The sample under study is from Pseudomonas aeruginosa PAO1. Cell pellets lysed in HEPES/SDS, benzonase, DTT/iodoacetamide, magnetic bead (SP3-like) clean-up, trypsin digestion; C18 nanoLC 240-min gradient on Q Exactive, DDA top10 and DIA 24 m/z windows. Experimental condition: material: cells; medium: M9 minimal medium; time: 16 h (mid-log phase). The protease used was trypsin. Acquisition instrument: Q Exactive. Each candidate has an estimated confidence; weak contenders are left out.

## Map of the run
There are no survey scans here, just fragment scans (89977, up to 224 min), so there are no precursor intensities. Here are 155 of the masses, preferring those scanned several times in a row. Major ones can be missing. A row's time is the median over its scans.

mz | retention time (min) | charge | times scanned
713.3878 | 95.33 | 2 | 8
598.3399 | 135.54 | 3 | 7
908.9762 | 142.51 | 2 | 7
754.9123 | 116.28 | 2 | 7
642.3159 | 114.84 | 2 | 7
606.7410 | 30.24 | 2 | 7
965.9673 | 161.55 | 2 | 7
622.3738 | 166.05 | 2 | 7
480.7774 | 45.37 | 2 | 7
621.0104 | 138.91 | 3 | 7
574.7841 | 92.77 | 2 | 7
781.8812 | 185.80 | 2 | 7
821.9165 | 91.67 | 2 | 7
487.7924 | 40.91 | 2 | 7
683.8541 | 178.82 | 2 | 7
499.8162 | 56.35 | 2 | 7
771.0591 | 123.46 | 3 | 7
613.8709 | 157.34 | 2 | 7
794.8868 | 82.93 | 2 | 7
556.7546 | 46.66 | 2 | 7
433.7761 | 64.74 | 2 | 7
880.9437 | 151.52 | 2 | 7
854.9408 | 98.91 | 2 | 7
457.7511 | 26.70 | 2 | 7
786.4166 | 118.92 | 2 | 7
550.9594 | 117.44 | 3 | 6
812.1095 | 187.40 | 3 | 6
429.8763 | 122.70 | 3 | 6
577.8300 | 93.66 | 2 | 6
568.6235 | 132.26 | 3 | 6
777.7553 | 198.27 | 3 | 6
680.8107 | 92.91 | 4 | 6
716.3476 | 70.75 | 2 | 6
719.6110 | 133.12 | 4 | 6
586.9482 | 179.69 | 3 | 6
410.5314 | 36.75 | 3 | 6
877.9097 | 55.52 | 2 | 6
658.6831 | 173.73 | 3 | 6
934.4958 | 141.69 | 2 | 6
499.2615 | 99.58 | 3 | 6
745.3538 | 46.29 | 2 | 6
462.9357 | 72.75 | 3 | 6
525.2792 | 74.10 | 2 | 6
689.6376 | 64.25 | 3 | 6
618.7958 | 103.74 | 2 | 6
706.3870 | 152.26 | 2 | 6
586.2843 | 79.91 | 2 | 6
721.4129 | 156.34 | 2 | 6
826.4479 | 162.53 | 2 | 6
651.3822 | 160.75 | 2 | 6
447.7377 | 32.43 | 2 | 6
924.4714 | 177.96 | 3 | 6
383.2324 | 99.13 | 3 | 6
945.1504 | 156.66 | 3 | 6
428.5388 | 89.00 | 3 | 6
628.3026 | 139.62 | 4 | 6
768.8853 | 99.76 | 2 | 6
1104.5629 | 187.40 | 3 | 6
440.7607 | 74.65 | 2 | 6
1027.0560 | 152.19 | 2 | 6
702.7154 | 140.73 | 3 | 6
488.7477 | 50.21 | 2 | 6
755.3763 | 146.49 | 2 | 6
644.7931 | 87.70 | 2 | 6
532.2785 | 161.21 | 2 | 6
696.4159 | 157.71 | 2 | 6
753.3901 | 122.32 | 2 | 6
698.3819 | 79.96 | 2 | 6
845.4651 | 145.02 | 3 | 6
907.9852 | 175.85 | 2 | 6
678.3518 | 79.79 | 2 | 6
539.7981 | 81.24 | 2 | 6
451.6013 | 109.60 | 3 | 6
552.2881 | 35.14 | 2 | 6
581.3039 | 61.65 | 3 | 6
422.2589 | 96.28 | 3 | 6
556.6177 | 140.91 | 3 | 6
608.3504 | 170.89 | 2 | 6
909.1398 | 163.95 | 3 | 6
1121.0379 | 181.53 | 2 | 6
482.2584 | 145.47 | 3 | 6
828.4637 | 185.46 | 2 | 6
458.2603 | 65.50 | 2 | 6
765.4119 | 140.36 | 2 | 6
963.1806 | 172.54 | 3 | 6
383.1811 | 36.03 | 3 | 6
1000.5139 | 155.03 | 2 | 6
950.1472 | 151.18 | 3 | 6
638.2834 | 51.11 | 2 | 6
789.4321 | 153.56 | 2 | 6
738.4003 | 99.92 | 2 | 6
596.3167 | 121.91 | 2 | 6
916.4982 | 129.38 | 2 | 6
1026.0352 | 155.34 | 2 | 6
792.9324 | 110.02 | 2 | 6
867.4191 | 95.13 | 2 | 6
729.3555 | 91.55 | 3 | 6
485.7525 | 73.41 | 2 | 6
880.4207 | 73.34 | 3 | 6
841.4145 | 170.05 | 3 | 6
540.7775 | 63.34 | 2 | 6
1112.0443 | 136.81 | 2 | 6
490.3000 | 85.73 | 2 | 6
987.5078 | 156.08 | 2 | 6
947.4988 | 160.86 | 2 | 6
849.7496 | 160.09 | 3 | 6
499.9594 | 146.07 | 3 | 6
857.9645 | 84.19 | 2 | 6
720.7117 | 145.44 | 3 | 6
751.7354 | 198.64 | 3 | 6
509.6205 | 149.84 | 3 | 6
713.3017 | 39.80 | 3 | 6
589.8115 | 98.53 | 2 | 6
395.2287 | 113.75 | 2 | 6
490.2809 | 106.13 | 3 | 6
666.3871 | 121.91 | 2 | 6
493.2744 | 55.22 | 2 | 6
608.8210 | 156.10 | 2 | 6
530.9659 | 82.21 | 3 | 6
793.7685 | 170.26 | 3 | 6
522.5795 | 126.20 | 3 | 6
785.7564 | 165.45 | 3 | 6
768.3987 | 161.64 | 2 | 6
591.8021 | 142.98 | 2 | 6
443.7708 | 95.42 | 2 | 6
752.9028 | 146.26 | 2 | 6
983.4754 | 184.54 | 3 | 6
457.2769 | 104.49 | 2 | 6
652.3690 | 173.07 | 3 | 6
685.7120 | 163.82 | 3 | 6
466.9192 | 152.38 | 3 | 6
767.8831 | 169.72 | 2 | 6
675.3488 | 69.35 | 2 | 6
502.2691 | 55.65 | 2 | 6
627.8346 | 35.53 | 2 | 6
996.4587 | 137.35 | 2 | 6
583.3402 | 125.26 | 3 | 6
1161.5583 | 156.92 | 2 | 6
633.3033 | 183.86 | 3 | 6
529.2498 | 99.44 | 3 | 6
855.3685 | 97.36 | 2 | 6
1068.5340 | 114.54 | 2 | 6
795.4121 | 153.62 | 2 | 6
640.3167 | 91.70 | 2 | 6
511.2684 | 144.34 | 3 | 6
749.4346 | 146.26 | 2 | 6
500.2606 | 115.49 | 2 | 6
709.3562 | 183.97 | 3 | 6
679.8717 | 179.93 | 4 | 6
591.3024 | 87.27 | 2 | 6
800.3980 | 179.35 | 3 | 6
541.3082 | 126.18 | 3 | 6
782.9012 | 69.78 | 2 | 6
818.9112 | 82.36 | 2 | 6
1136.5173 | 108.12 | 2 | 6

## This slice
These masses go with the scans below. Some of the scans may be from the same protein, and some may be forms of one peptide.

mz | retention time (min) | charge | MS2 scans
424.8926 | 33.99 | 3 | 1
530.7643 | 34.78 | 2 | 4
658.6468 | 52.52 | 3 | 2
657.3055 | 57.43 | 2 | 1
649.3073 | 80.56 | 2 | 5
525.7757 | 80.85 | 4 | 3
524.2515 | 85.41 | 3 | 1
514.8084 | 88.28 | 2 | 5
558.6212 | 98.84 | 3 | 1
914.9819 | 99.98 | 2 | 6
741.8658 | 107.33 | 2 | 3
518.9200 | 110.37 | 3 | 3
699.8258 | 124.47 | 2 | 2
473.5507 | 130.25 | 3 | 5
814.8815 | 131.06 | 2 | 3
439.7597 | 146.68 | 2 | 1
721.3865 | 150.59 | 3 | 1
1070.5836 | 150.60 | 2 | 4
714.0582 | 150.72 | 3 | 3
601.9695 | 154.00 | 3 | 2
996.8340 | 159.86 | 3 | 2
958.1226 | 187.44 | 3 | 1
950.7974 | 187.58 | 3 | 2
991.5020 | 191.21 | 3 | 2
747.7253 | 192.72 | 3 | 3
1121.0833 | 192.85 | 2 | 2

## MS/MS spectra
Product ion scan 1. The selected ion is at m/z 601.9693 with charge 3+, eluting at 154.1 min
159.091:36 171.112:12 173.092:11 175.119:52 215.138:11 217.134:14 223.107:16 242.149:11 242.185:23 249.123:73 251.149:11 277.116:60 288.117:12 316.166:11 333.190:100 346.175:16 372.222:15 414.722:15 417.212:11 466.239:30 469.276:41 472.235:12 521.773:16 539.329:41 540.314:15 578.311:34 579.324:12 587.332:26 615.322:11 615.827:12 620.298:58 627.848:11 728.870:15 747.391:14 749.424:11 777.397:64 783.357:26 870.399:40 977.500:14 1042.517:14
Peaks accounted for:
333.19,y2
620.30,y5
783.36,y6
870.40,y7
472.24,y12+++
277.12,b2
316.17,y2-NH3
249.12,a2
288.12,internal-TAD
346.18,internal-PFT
417.21,internal-PFTA
159.09,immonium W
Best match: FELKPFTASYTADWK
ID confidence: 0.90

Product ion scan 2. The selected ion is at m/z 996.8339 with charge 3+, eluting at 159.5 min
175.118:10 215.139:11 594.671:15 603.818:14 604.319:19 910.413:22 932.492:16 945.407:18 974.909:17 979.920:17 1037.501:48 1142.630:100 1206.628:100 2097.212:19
Peaks accounted for:
175.12,y1
1206.63,y11
603.82,y11++
1037.50,b10
932.49,y9-CH4SO
1142.63,y11-CH4SO
215.14,internal-TL
604.32,y11++ M+1
Best match: IVGHATQSQDPSEFTLAPIGAM(ox)TNLFAR
ID confidence: 0.60
Competing matches: other (confidence 0.40)

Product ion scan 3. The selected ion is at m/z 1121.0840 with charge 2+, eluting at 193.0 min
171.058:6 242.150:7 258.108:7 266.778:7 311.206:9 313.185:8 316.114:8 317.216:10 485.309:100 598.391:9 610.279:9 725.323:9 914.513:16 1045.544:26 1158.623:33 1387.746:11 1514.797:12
Peaks accounted for:
317.22,y3
485.31,y5
598.39,y6
914.51,y9
1045.54,y10
1158.62,y11
1514.80,y14
242.15,b3
313.19,b4
610.28,b7-H2O
258.11,internal-QE
316.11,internal-AED
Best match: AGIAAEDVQEVIMGC(cam)VLPAGLK
ID confidence: 0.90

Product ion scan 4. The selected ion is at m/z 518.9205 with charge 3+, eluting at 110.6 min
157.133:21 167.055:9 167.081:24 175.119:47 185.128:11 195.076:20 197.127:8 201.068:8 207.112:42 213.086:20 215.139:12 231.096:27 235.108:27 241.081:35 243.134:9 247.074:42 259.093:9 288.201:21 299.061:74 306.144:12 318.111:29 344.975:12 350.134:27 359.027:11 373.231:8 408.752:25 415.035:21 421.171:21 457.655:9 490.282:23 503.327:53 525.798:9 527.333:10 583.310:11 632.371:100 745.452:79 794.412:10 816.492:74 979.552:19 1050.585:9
Peaks accounted for:
175.12,y1
503.33,y4
632.37,y5
745.45,y6
373.23,y6++
816.49,y7
408.75,y7++
979.55,y8
490.28,y8++
1050.59,y9
525.80,y9++
583.31,y10++
259.09,b2
241.08,b2-H2O
231.10,a2
157.13,internal-AI-CO
185.13,internal-AI
207.11,internal-AY-CO
215.14,internal-IE-CO
235.11,internal-AY
243.13,internal-IE
247.07,internal-MD
306.14,internal-AYA
318.11,internal-MDA
350.13,internal-DAY
421.17,internal-DAYA
Best match: EEMDAYAIESLKR
ID confidence: 0.99

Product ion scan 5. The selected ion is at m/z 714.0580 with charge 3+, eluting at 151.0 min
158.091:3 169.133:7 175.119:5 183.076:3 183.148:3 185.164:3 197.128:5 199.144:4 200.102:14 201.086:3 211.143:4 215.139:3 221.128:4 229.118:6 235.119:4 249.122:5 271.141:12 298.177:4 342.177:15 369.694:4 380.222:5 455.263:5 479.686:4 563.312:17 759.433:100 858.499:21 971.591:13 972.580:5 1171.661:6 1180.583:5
Peaks accounted for:
175.12,y1
563.31,y5
759.43,y7
380.22,y7++
858.50,y8
971.59,y9
1171.66,y11
200.10,b2
271.14,b3
342.18,b4
455.26,b5
158.09,y1-NH3
183.08,b2-NH3
169.13,internal-VP-CO
197.13,internal-VP
201.09,internal-AE
298.18,internal-PVT
Best match: AQAAIADGSLAAEIVPVTVTSR
ID confidence: 0.90

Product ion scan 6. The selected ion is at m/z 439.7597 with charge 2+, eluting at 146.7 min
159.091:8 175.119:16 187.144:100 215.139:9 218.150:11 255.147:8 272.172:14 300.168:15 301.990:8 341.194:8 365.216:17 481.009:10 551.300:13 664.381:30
Peaks accounted for:
218.15,y2
365.22,y3
551.30,y4
664.38,y5
215.14,b2
187.14,a2
300.17,internal-LW
159.09,immonium W
Best match: TILWFAK
ID confidence: 0.99

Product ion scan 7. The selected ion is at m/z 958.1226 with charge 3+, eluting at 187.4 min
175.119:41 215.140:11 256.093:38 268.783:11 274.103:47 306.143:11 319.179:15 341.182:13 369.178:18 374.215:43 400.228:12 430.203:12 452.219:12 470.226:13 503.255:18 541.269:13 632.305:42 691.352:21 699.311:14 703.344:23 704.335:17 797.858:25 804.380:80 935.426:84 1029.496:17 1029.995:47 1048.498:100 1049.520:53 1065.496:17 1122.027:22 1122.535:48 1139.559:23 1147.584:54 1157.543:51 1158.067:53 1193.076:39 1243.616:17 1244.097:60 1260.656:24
Peaks accounted for:
175.12,y1
374.22,y3
503.26,y4
632.31,y5
703.34,y6
804.38,y7
935.43,y8
1048.50,y9
1147.58,y10
1260.66,y11
1029.50,y20++
1122.03,y22++
1157.54,y23++
1193.08,y24++
1243.62,y25++
274.10,b3
256.09,b3-H2O
369.18,b4-H2O
470.23,b5-H2O
541.27,b6-H2O
215.14,internal-TI
1122.54,y22++ M+1
Best match: DGTITAANASSISDGASALVLMTAEEAQR and a sodium ion in place of a proton (+21.982 Da), position not fixed by the fragments
ID confidence: 0.90

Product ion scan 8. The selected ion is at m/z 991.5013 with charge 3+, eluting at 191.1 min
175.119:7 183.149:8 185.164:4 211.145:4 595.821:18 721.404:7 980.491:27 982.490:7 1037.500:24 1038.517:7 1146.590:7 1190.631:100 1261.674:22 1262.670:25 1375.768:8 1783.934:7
Peaks accounted for:
175.12,y1
721.40,y6
980.49,y9
1190.63,y11
595.82,y11++
1261.67,y12
1037.50,b10
185.16,a2
183.15,internal-PI-CO
211.15,internal-PI
1262.67,y12 M+1
Best match: IVGHATQSQDPSEFTLAPIGAMTNLFAR
ID confidence: 0.60
Competing matches: other (confidence 0.40)

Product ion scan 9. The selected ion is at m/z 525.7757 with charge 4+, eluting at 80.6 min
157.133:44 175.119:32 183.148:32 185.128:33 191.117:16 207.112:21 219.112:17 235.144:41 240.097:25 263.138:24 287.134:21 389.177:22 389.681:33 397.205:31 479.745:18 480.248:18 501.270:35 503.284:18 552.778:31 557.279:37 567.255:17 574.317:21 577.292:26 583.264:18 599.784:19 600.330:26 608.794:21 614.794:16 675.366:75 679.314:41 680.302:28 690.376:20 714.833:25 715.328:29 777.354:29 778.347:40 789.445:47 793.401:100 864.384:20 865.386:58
Peaks accounted for:
503.28,y4
574.32,y5
675.37,y6
501.27,b5
600.33,b6
479.75,b9++
599.78,b11-NH3++
480.25,b9++ M+1
Best match: KGESVVKDDEQPLTANLEK
ID confidence: 0.90

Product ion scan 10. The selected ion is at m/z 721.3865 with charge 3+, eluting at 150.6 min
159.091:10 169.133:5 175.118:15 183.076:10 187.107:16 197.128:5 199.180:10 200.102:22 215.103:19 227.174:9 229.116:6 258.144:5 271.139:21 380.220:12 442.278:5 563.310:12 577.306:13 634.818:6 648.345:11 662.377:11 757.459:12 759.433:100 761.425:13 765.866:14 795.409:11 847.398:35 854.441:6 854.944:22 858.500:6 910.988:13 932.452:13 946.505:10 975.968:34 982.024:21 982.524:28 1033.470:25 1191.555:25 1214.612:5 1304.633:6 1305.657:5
Relative to scan 5, this peptide measures about 21.99 Da heavier. Shared peaks include scan 5's b2, b3, y1, y5, y7, y7++ and y8.
Peaks accounted for:
175.12,y1
563.31,y5
662.38,y6
759.43,y7
380.22,y7++
858.50,y8
854.44,y17++
910.99,y18++
946.51,y19++
982.02,y20++
200.10,b2
271.14,b3
1191.56,b13
1304.63,b14
183.08,b2-NH3
169.13,internal-VP-CO
197.13,internal-VP
258.14,internal-GSL
982.52,y20++ M+1
Best match: AQAAIADGSLAAEIVPVTVTSR with a sodium ion in place of a proton (+21.982 Da); the site is not settled
ID confidence: 0.90

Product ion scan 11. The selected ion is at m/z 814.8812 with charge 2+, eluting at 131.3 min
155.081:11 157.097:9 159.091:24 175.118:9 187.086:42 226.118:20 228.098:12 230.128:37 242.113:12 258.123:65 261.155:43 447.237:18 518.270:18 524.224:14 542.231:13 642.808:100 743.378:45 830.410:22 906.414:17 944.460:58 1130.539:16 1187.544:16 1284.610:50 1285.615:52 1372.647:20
Peaks accounted for: nothing assigned
Best match: no confident match

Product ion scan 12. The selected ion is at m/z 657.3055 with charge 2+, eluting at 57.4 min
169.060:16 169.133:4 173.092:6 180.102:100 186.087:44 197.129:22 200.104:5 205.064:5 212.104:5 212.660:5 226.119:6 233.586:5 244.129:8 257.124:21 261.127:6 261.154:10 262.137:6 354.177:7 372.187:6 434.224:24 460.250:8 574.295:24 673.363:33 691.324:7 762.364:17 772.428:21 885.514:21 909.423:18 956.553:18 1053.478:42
Peaks accounted for:
262.14,y2
434.22,y4
691.32,y6
762.36,y7
909.42,y8
1053.48,y10
261.13,b2
244.13,y2-H2O
197.13,b2-CH4SO
Best match: LM(ox)GSFAQETADK
ID confidence: 0.99
Looks chimeric with: GQATALVVNAQNK (2+, m/z 657.36): b2 186.09, b3 257.12, y2 261.15, y4 460.25, y5 574.30, y6 673.36, y7 772.43, y8 885.51, y9 956.55

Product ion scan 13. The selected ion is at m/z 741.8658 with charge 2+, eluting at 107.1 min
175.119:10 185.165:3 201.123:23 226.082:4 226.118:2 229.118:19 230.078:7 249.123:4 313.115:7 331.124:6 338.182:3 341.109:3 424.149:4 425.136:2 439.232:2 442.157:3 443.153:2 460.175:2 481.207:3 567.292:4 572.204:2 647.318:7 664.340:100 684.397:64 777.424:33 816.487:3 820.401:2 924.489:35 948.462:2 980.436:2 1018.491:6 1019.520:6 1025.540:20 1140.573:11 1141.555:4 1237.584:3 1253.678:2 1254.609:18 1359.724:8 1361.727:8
Peaks accounted for:
175.12,y1
338.18,y2
439.23,y3
567.29,y4
664.34,y5
777.42,y6
924.49,y7
1025.54,y8
1140.57,y9
1254.61,y10
229.12,b2
647.32,y5-NH3
1237.58,y10-NH3
201.12,a2
226.12,internal-PQ
230.08,internal-ND
249.12,internal-TF
313.12,internal-NDT-H2O
331.12,internal-NDT
Best match: VENDTFLPQTYR
ID confidence: 0.99

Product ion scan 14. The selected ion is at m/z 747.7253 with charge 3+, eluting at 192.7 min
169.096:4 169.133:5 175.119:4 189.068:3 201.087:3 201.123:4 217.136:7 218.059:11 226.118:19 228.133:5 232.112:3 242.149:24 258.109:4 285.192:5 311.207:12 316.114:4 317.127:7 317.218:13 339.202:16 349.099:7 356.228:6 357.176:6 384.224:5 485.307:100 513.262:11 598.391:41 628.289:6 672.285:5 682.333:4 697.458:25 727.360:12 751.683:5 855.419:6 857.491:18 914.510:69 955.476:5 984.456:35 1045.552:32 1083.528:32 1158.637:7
Same neutral mass as scan 3, at another charge and at about the same time. The peaks in common include that scan's b3, y3, y5, y6, y9, y10 and y11.
Peaks accounted for:
317.22,y3
485.31,y5
598.39,y6
697.46,y7
857.49,y8
914.51,y9
1045.55,y10
1158.64,y11
242.15,b3
384.22,b5
513.26,b6
628.29,b7
727.36,b8
855.42,b9
984.46,b10
1083.53,b11
356.23,a5
169.10,internal-PA
189.07,internal-MG
201.09,internal-AE
218.06,internal-GC(cam)
226.12,internal-PAG
228.13,internal-VQ
258.11,internal-QE
316.11,internal-AED
317.13,internal-GC(cam)V
339.20,internal-LPAG
349.10,internal-MGC(cam)
357.18,internal-VQE
Best match: AGIAAEDVQEVIMGC(cam)VLPAGLK
ID confidence: 0.99

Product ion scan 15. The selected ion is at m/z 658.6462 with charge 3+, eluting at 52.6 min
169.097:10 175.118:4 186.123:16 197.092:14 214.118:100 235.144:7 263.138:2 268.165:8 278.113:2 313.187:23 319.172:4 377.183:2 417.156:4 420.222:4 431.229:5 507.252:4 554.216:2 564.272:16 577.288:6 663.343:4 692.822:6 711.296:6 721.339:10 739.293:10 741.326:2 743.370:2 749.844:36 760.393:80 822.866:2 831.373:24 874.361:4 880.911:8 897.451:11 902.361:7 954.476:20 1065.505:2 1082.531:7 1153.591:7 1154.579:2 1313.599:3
Peaks accounted for:
175.12,y1
319.17,y3
420.22,y4
507.25,y5
564.27,y6
663.34,y7
760.39,y8
897.45,y9
954.48,y10
1082.53,y11
577.29,y12++
1313.60,y13
692.82,y14++
721.34,y15++
749.84,y16++
831.37,y17++
880.91,y18++
214.12,b2
313.19,b3
743.37,y8-NH3
1065.51,y11-NH3
741.33,y16-NH3++
822.87,y17-NH3++
197.09,b2-NH3
186.12,a2
235.14,internal-VY-CO
263.14,internal-VY
278.11,internal-YGG
377.18,internal-NVY
417.16,internal-C(cam)AQG
Best match: VNVYGGAC(cam)AQGHPVGSTGSR
ID confidence: 0.99

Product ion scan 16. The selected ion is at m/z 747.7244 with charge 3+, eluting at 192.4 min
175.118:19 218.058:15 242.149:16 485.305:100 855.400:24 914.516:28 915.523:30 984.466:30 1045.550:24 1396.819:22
The same neutral mass as scan 3, in a different charge state. The peaks in common include that scan's b3, y5, y9 and y10.
Peaks accounted for:
485.31,y5
914.52,y9
1045.55,y10
242.15,b3
984.47,b10
218.06,internal-GC(cam)
915.52,y9 M+1
Best match: AGIAAEDVQEVIMGC(cam)VLPAGLK
ID confidence: 0.60
Competing matches: other (confidence 0.40)

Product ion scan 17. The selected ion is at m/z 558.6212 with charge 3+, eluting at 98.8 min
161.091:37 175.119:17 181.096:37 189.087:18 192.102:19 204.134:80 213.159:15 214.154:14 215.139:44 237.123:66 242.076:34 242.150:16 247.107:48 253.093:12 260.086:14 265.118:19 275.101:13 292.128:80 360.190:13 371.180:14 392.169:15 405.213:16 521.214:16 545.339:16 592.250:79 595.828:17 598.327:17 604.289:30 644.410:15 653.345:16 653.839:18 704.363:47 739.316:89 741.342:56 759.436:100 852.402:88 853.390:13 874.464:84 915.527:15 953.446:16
Peaks accounted for:
204.13,y2
604.29,y6
371.18,y7++
189.09,b2
653.35,y12-NH3++
161.09,a2
Best match: STYQLVLQHDVADGK
ID confidence: 0.90
Looks chimeric with: YTLFAEGC(cam)R (2+, m/z 558.76): y1 175.12, b2 265.12, y3 392.17, y4 521.21, y5 592.25, y6 739.32, y7 852.40, y8 953.45

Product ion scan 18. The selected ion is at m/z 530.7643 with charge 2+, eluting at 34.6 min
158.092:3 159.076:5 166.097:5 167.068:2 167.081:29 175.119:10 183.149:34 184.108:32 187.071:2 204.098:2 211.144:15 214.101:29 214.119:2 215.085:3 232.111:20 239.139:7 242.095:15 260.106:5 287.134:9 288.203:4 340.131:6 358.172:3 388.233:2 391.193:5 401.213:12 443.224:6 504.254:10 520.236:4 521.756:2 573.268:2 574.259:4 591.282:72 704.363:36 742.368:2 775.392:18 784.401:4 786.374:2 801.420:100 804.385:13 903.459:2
Peaks accounted for:
175.12,y1
504.25,y5
591.28,y6
704.36,y7
801.42,y8
401.21,y8++
260.11,b2
158.09,y1-NH3
573.27,y6-H2O
574.26,y6-NH3
784.40,y8-NH3
242.10,b2-H2O
340.13,b3-NH3
232.11,a2
521.76,precursor-H2O++
159.08,internal-AS
183.15,internal-PI-CO
211.14,internal-PI
Best match: QMPISGNASR
ID confidence: 0.99

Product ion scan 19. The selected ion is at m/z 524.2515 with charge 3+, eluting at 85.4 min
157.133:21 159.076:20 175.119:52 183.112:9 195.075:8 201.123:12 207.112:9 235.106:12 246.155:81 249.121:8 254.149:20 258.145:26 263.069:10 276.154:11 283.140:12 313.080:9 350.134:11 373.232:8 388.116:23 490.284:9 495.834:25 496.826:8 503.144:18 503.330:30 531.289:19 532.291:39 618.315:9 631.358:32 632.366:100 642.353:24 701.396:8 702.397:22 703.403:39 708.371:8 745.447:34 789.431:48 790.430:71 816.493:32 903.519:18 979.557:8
Against scan 4, the neutral mass is about 15.99 Da heavier. Recurring here: that scan's y1, y4, y5, y6++, y7, y8 and y8++.
Peaks accounted for:
175.12,y1
503.33,y4
632.37,y5
373.23,y6++
816.49,y7
979.56,y8
490.28,y8++
388.12,b3-H2O
503.14,b4-H2O
350.13,internal-DAY
Best match: EEM(ox)DAYAIESLKR
ID confidence: 0.99

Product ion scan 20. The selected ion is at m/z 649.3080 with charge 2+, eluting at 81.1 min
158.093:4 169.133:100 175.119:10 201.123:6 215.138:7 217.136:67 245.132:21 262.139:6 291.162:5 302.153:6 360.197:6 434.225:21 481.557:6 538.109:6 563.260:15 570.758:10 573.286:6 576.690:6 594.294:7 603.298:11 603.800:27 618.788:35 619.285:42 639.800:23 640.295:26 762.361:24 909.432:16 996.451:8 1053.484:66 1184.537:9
Against scan 12, this peptide measures about 16.00 Da lighter. Shared peaks include that scan's y2, y4, y7, y8 and y10. Shifted by that mass: scan 12's b2 to 245.13.
Peaks accounted for:
262.14,y2
434.23,y4
563.26,y5
762.36,y7
909.43,y8
996.45,y9
1053.48,y10
1184.54,y11
245.13,b2
302.15,b3
217.14,a2
640.30,precursor-H2O++
Best match: LMGSFAQETADK
ID confidence: 0.99

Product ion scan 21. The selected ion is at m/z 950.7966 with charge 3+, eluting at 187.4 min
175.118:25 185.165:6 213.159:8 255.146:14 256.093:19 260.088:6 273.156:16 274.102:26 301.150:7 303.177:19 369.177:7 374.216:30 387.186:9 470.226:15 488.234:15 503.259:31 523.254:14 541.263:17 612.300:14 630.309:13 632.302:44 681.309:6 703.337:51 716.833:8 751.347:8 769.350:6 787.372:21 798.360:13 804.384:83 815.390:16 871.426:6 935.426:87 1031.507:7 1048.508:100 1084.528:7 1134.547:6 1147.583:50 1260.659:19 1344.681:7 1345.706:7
Against scan 7, the neutral mass is about 21.98 Da lighter. Shared peaks include scan 7's y4, y5, y6, y7, y8, y9, y10 and y11.
Peaks accounted for:
175.12,y1
303.18,y2
374.22,y3
503.26,y4
632.30,y5
703.34,y6
804.38,y7
935.43,y8
1048.51,y9
1147.58,y10
1260.66,y11
274.10,b3
387.19,b4
488.23,b5
630.31,b7
815.39,b9
256.09,b3-H2O
369.18,b4-H2O
470.23,b5-H2O
541.26,b6-H2O
612.30,b7-H2O
798.36,b9-NH3
1084.53,b12-H2O
185.17,internal-LV-CO
213.16,internal-LV
260.09,internal-SDG
Best match: DGTITAANASSISDGASALVLMTAEEAQR
ID confidence: 0.99

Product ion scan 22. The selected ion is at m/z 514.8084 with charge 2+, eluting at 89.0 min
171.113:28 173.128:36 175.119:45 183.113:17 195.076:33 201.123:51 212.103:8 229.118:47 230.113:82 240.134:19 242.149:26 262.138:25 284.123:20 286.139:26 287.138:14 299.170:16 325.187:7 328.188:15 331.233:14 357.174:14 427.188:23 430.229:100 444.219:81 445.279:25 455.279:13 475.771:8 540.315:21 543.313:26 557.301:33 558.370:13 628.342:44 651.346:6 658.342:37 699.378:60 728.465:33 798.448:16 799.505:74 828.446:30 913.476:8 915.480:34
Peaks accounted for:
331.23,y3
445.28,y4
558.37,y5
728.47,y7
799.51,y8
230.11,b2
212.10,b2-H2O
284.12,b3-NH3
242.15,internal-AGL
299.17,internal-INA
Best match: TQAGLINAIK
ID confidence: 0.99
Looks chimeric with: LDVAALPGDR (2+, m/z 513.78): y1 175.12, b2 229.12, b3 328.19, y4 444.22, y5 557.30, y6 628.34, y7 699.38, y8 798.45, y9 913.48

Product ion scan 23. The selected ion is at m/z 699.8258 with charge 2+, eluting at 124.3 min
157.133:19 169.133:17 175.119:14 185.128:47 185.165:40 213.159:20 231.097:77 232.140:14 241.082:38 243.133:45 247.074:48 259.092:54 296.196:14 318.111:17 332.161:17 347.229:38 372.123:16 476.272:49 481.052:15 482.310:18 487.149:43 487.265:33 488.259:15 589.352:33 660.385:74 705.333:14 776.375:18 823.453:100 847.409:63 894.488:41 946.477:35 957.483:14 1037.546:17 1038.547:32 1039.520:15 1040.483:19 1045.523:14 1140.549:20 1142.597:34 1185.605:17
Against scan 4, the neutral mass is about 156.10 Da lighter. Recurring here: scan 4's b2. Moved by the same mass: that scan's y4 to 347.23 (y3 here), y5 to 476.27 (y4 here), y6 to 589.35 (y5 here), y7 to 660.39 (y6 here), y8 to 823.45 (y7 here).
Peaks accounted for:
347.23,y3
476.27,y4
589.35,y5
660.39,y6
823.45,y7
894.49,y8
1140.55,y10
259.09,b2
241.08,b2-H2O
372.12,b3-H2O
487.15,b4-H2O
231.10,a2
157.13,internal-AI-CO
185.13,internal-AI
243.13,internal-IE
247.07,internal-MD
318.11,internal-MDA
Best match: EEMDAYAIESLK
ID confidence: 0.99

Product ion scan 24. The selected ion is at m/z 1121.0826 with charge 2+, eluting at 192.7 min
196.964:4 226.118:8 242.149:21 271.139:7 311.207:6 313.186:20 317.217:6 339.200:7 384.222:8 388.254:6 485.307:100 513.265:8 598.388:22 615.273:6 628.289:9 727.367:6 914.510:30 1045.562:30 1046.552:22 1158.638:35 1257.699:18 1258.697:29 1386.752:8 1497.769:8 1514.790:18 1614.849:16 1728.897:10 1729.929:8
Same precursor as scan 3 and at about the same time. The peaks in common include scan 3's b3, b4, y3, y5, y6, y9, y11 and y14.
Peaks accounted for:
317.22,y3
388.25,y4
485.31,y5
598.39,y6
914.51,y9
1158.64,y11
1257.70,y12
1386.75,y13
1514.79,y14
1728.90,y16
242.15,b3
313.19,b4
384.22,b5
513.27,b6
628.29,b7
727.37,b8
1497.77,y14-NH3
226.12,internal-PAG
339.20,internal-LPAG
Best match: AGIAAEDVQEVIMGC(cam)VLPAGLK
ID confidence: 0.99

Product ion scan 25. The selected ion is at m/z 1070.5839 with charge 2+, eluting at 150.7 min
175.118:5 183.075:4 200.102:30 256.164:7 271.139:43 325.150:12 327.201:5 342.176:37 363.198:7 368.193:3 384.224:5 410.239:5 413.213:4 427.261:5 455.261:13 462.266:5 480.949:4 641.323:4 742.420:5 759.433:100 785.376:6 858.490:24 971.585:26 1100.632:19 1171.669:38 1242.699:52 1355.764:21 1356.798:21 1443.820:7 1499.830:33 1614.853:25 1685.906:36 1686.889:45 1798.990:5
The same neutral mass as scan 5, in a different charge state and at about the same time. Recurring here: scan 5's b2, b3, b4, b5, y1, y7, y9 and y11.
Peaks accounted for:
175.12,y1
363.20,y3
462.27,y4
759.43,y7
971.59,y9
1100.63,y10
1171.67,y11
1242.70,y12
1499.83,y15
1614.85,y16
1685.91,y17
1798.99,y18
200.10,b2
271.14,b3
342.18,b4
455.26,b5
641.32,b7
785.38,b9
183.08,b2-NH3
325.15,b4-NH3
256.16,internal-AAI
327.20,internal-AAIA
384.22,internal-QAAI
Best match: AQAAIADGSLAAEIVPVTVTSR
ID confidence: 0.99

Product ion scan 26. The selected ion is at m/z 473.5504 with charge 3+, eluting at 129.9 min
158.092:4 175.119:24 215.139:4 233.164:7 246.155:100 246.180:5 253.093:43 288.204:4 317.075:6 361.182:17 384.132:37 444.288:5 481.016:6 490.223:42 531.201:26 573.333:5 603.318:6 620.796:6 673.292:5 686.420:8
Peaks accounted for:
175.12,y1
246.16,y2
361.18,y3
490.22,y4
253.09,b2
384.13,b3
531.20,b4
158.09,y1-NH3
Best match: DHMFLDGLEDAR
ID confidence: 0.99

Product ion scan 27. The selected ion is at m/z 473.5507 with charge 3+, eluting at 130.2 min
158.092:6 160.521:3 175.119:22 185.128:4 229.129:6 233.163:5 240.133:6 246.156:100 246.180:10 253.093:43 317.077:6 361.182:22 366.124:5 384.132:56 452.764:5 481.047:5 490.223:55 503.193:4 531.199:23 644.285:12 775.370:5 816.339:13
The same precursor as scan 26 and at about the same time. Recurring here: that scan's b2, b3, b4, y1, y2, y3 and y4.
Peaks accounted for:
175.12,y1
246.16,y2
361.18,y3
490.22,y4
253.09,b2
384.13,b3
531.20,b4
644.29,b5
816.34,b7
158.09,y1-NH3
229.13,y2-NH3
366.12,b3-H2O
Best match: DHMFLDGLEDAR
ID confidence: 0.99

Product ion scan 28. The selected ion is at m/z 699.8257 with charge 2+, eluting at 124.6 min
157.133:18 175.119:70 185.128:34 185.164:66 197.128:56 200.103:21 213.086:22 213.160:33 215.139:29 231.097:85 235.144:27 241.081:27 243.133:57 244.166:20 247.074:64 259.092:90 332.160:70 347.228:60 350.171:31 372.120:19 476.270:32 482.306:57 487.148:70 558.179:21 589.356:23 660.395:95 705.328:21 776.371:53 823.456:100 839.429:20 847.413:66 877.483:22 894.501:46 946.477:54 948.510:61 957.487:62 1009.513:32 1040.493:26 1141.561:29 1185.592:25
The same precursor as scan 23 and at about the same time. Recurring here: that scan's b2, y3, y4, y5, y6, y7 and y8.
Peaks accounted for:
347.23,y3
476.27,y4
589.36,y5
660.40,y6
823.46,y7
894.50,y8
1009.51,y9
259.09,b2
241.08,b2-H2O
372.12,b3-H2O
487.15,b4-H2O
558.18,b5-H2O
231.10,a2
Best match: EEMDAYAIESLK
ID confidence: 0.99

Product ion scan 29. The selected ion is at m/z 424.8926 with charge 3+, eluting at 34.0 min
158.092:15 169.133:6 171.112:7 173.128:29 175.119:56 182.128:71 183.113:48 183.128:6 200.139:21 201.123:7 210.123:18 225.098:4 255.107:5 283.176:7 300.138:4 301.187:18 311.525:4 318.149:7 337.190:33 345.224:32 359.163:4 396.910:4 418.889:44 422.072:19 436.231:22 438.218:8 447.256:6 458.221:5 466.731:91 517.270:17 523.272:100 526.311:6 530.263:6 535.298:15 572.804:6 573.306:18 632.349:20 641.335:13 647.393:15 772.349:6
Peaks accounted for:
175.12,y1
345.22,y3
517.27,y5
337.19,y6++
438.22,y8++
466.73,y9++
523.27,y10++
572.80,y11++
158.09,y1-NH3
458.22,y9-NH3++
210.12,b2-H2O
200.14,a2
418.89,precursor-H2O+++
171.11,internal-LG
Best match: QVLGSDRGDAVR
ID confidence: 0.99

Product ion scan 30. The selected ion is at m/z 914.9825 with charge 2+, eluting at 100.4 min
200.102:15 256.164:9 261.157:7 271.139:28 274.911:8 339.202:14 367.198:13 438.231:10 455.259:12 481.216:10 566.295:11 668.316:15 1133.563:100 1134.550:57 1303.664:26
Peaks accounted for:
261.16,y2
1133.56,y11
1303.66,y13
200.10,b2
271.14,b3
455.26,b5
367.20,b4-NH3
438.23,b5-NH3
566.30,b7-NH3
256.16,internal-AAL
339.20,internal-AGLP
Best match: QAALAAGLPAATGC(cam)TTINK
ID confidence: 0.90

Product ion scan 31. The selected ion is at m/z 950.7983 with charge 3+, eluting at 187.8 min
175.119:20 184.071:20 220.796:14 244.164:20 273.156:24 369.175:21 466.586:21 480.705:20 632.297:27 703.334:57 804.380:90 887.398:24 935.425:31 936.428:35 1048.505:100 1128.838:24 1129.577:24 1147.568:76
The same precursor as scan 21 and at about the same time. Recurring here: scan 21's y1, y5, y6, y7, y8, y9 and y10.
Peaks accounted for:
175.12,y1
632.30,y5
703.33,y6
804.38,y7
935.43,y8
1048.51,y9
1147.57,y10
369.18,b4-H2O
936.43,y8 M+1
Best match: DGTITAANASSISDGASALVLMTAEEAQR
ID confidence: 0.90

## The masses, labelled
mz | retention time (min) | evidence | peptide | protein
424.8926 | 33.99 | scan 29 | QVLGSDRGDAVR | Dehydrogenase (Q9I515)
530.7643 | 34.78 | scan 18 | QMPISGNASR | Dehydrogenase (Q9I515)
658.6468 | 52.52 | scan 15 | VNVYGGAC(cam)AQGHPVGSTGSR | Probable acyl-CoA thiolase (G3XD40)
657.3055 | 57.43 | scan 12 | LM(ox)GSFAQETADK | Probable acyl-CoA thiolase (G3XD40)
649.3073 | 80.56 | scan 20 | LMGSFAQETADK | Probable acyl-CoA thiolase (G3XD40)
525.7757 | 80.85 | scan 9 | KGESVVKDDEQPLTANLEK | Probable acyl-CoA thiolase (G3XD40)
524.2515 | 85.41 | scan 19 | EEM(ox)DAYAIESLKR | Probable acyl-CoA thiolase (G3XD40)
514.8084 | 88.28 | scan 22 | TQAGLINAIK | Dehydrogenase (Q9I515)
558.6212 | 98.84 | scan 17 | STYQLVLQHDVADGK | Dehydrogenase (Q9I515)
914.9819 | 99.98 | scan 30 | QAALAAGLPAATGC(cam)TTINK | Probable acyl-CoA thiolase (G3XD40)
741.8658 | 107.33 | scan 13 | VENDTFLPQTYR | Dehydrogenase (Q9I515)
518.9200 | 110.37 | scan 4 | EEMDAYAIESLKR | Probable acyl-CoA thiolase (G3XD40)
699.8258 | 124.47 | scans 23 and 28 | EEMDAYAIESLK | Probable acyl-CoA thiolase (G3XD40)
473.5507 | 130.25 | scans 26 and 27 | DHMFLDGLEDAR | Probable acyl-CoA thiolase (G3XD40)
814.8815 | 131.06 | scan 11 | not assigned | -
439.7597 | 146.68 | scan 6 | TILWFAK | Dehydrogenase (Q9I515)
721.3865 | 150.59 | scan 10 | AQAAIADGSLAAEIVPVTVTSR with a sodium ion in place of a proton (+21.982 Da) (unlocalised) | Probable acyl-CoA thiolase (G3XD40)
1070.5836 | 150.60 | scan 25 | AQAAIADGSLAAEIVPVTVTSR | Probable acyl-CoA thiolase (G3XD40)
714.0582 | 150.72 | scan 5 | AQAAIADGSLAAEIVPVTVTSR | Probable acyl-CoA thiolase (G3XD40)
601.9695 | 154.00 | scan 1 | FELKPFTASYTADWK | Dehydrogenase (Q9I515)
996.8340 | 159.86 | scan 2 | IVGHATQSQDPSEFTLAPIGAM(ox)TNLFAR (uncertain) | Probable acyl-CoA thiolase (G3XD40), if the peptide is right
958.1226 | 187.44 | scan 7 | DGTITAANASSISDGASALVLMTAEEAQR plus a sodium ion in place of a proton (+21.982 Da), site not determined | Probable acyl-CoA thiolase (G3XD40)
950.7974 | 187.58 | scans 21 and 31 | DGTITAANASSISDGASALVLMTAEEAQR | Probable acyl-CoA thiolase (G3XD40)
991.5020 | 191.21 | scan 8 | IVGHATQSQDPSEFTLAPIGAMTNLFAR (uncertain) | Probable acyl-CoA thiolase (G3XD40), if the peptide is right
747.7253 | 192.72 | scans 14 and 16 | AGIAAEDVQEVIMGC(cam)VLPAGLK | Probable acyl-CoA thiolase (G3XD40)
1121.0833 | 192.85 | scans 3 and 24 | AGIAAEDVQEVIMGC(cam)VLPAGLK | Probable acyl-CoA thiolase (G3XD40)

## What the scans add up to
- Scans 1, 6, 13, 17, 18, 22 and 29: 7 peptides of Dehydrogenase (PA0943, Q9I515). These scans cover residues 19-43, 74-85, 107-118, 129-143, 171-180 and 194-200 of its 238 residues.
- Scans 3, 4, 5, 7, 9, 10, 12, 14, 15, 19, 20, 21, 23, 24, 25, 26, 27, 28, 30 and 31: 10 peptides of Probable acyl-CoA thiolase (PA3925, G3XD40). These scans cover residues 41-62, 68-86, 141-152, 156-167, 173-226, 237-265 and 336-355 of its 391 residues. Scans 2, 8 and 16 may belong here too.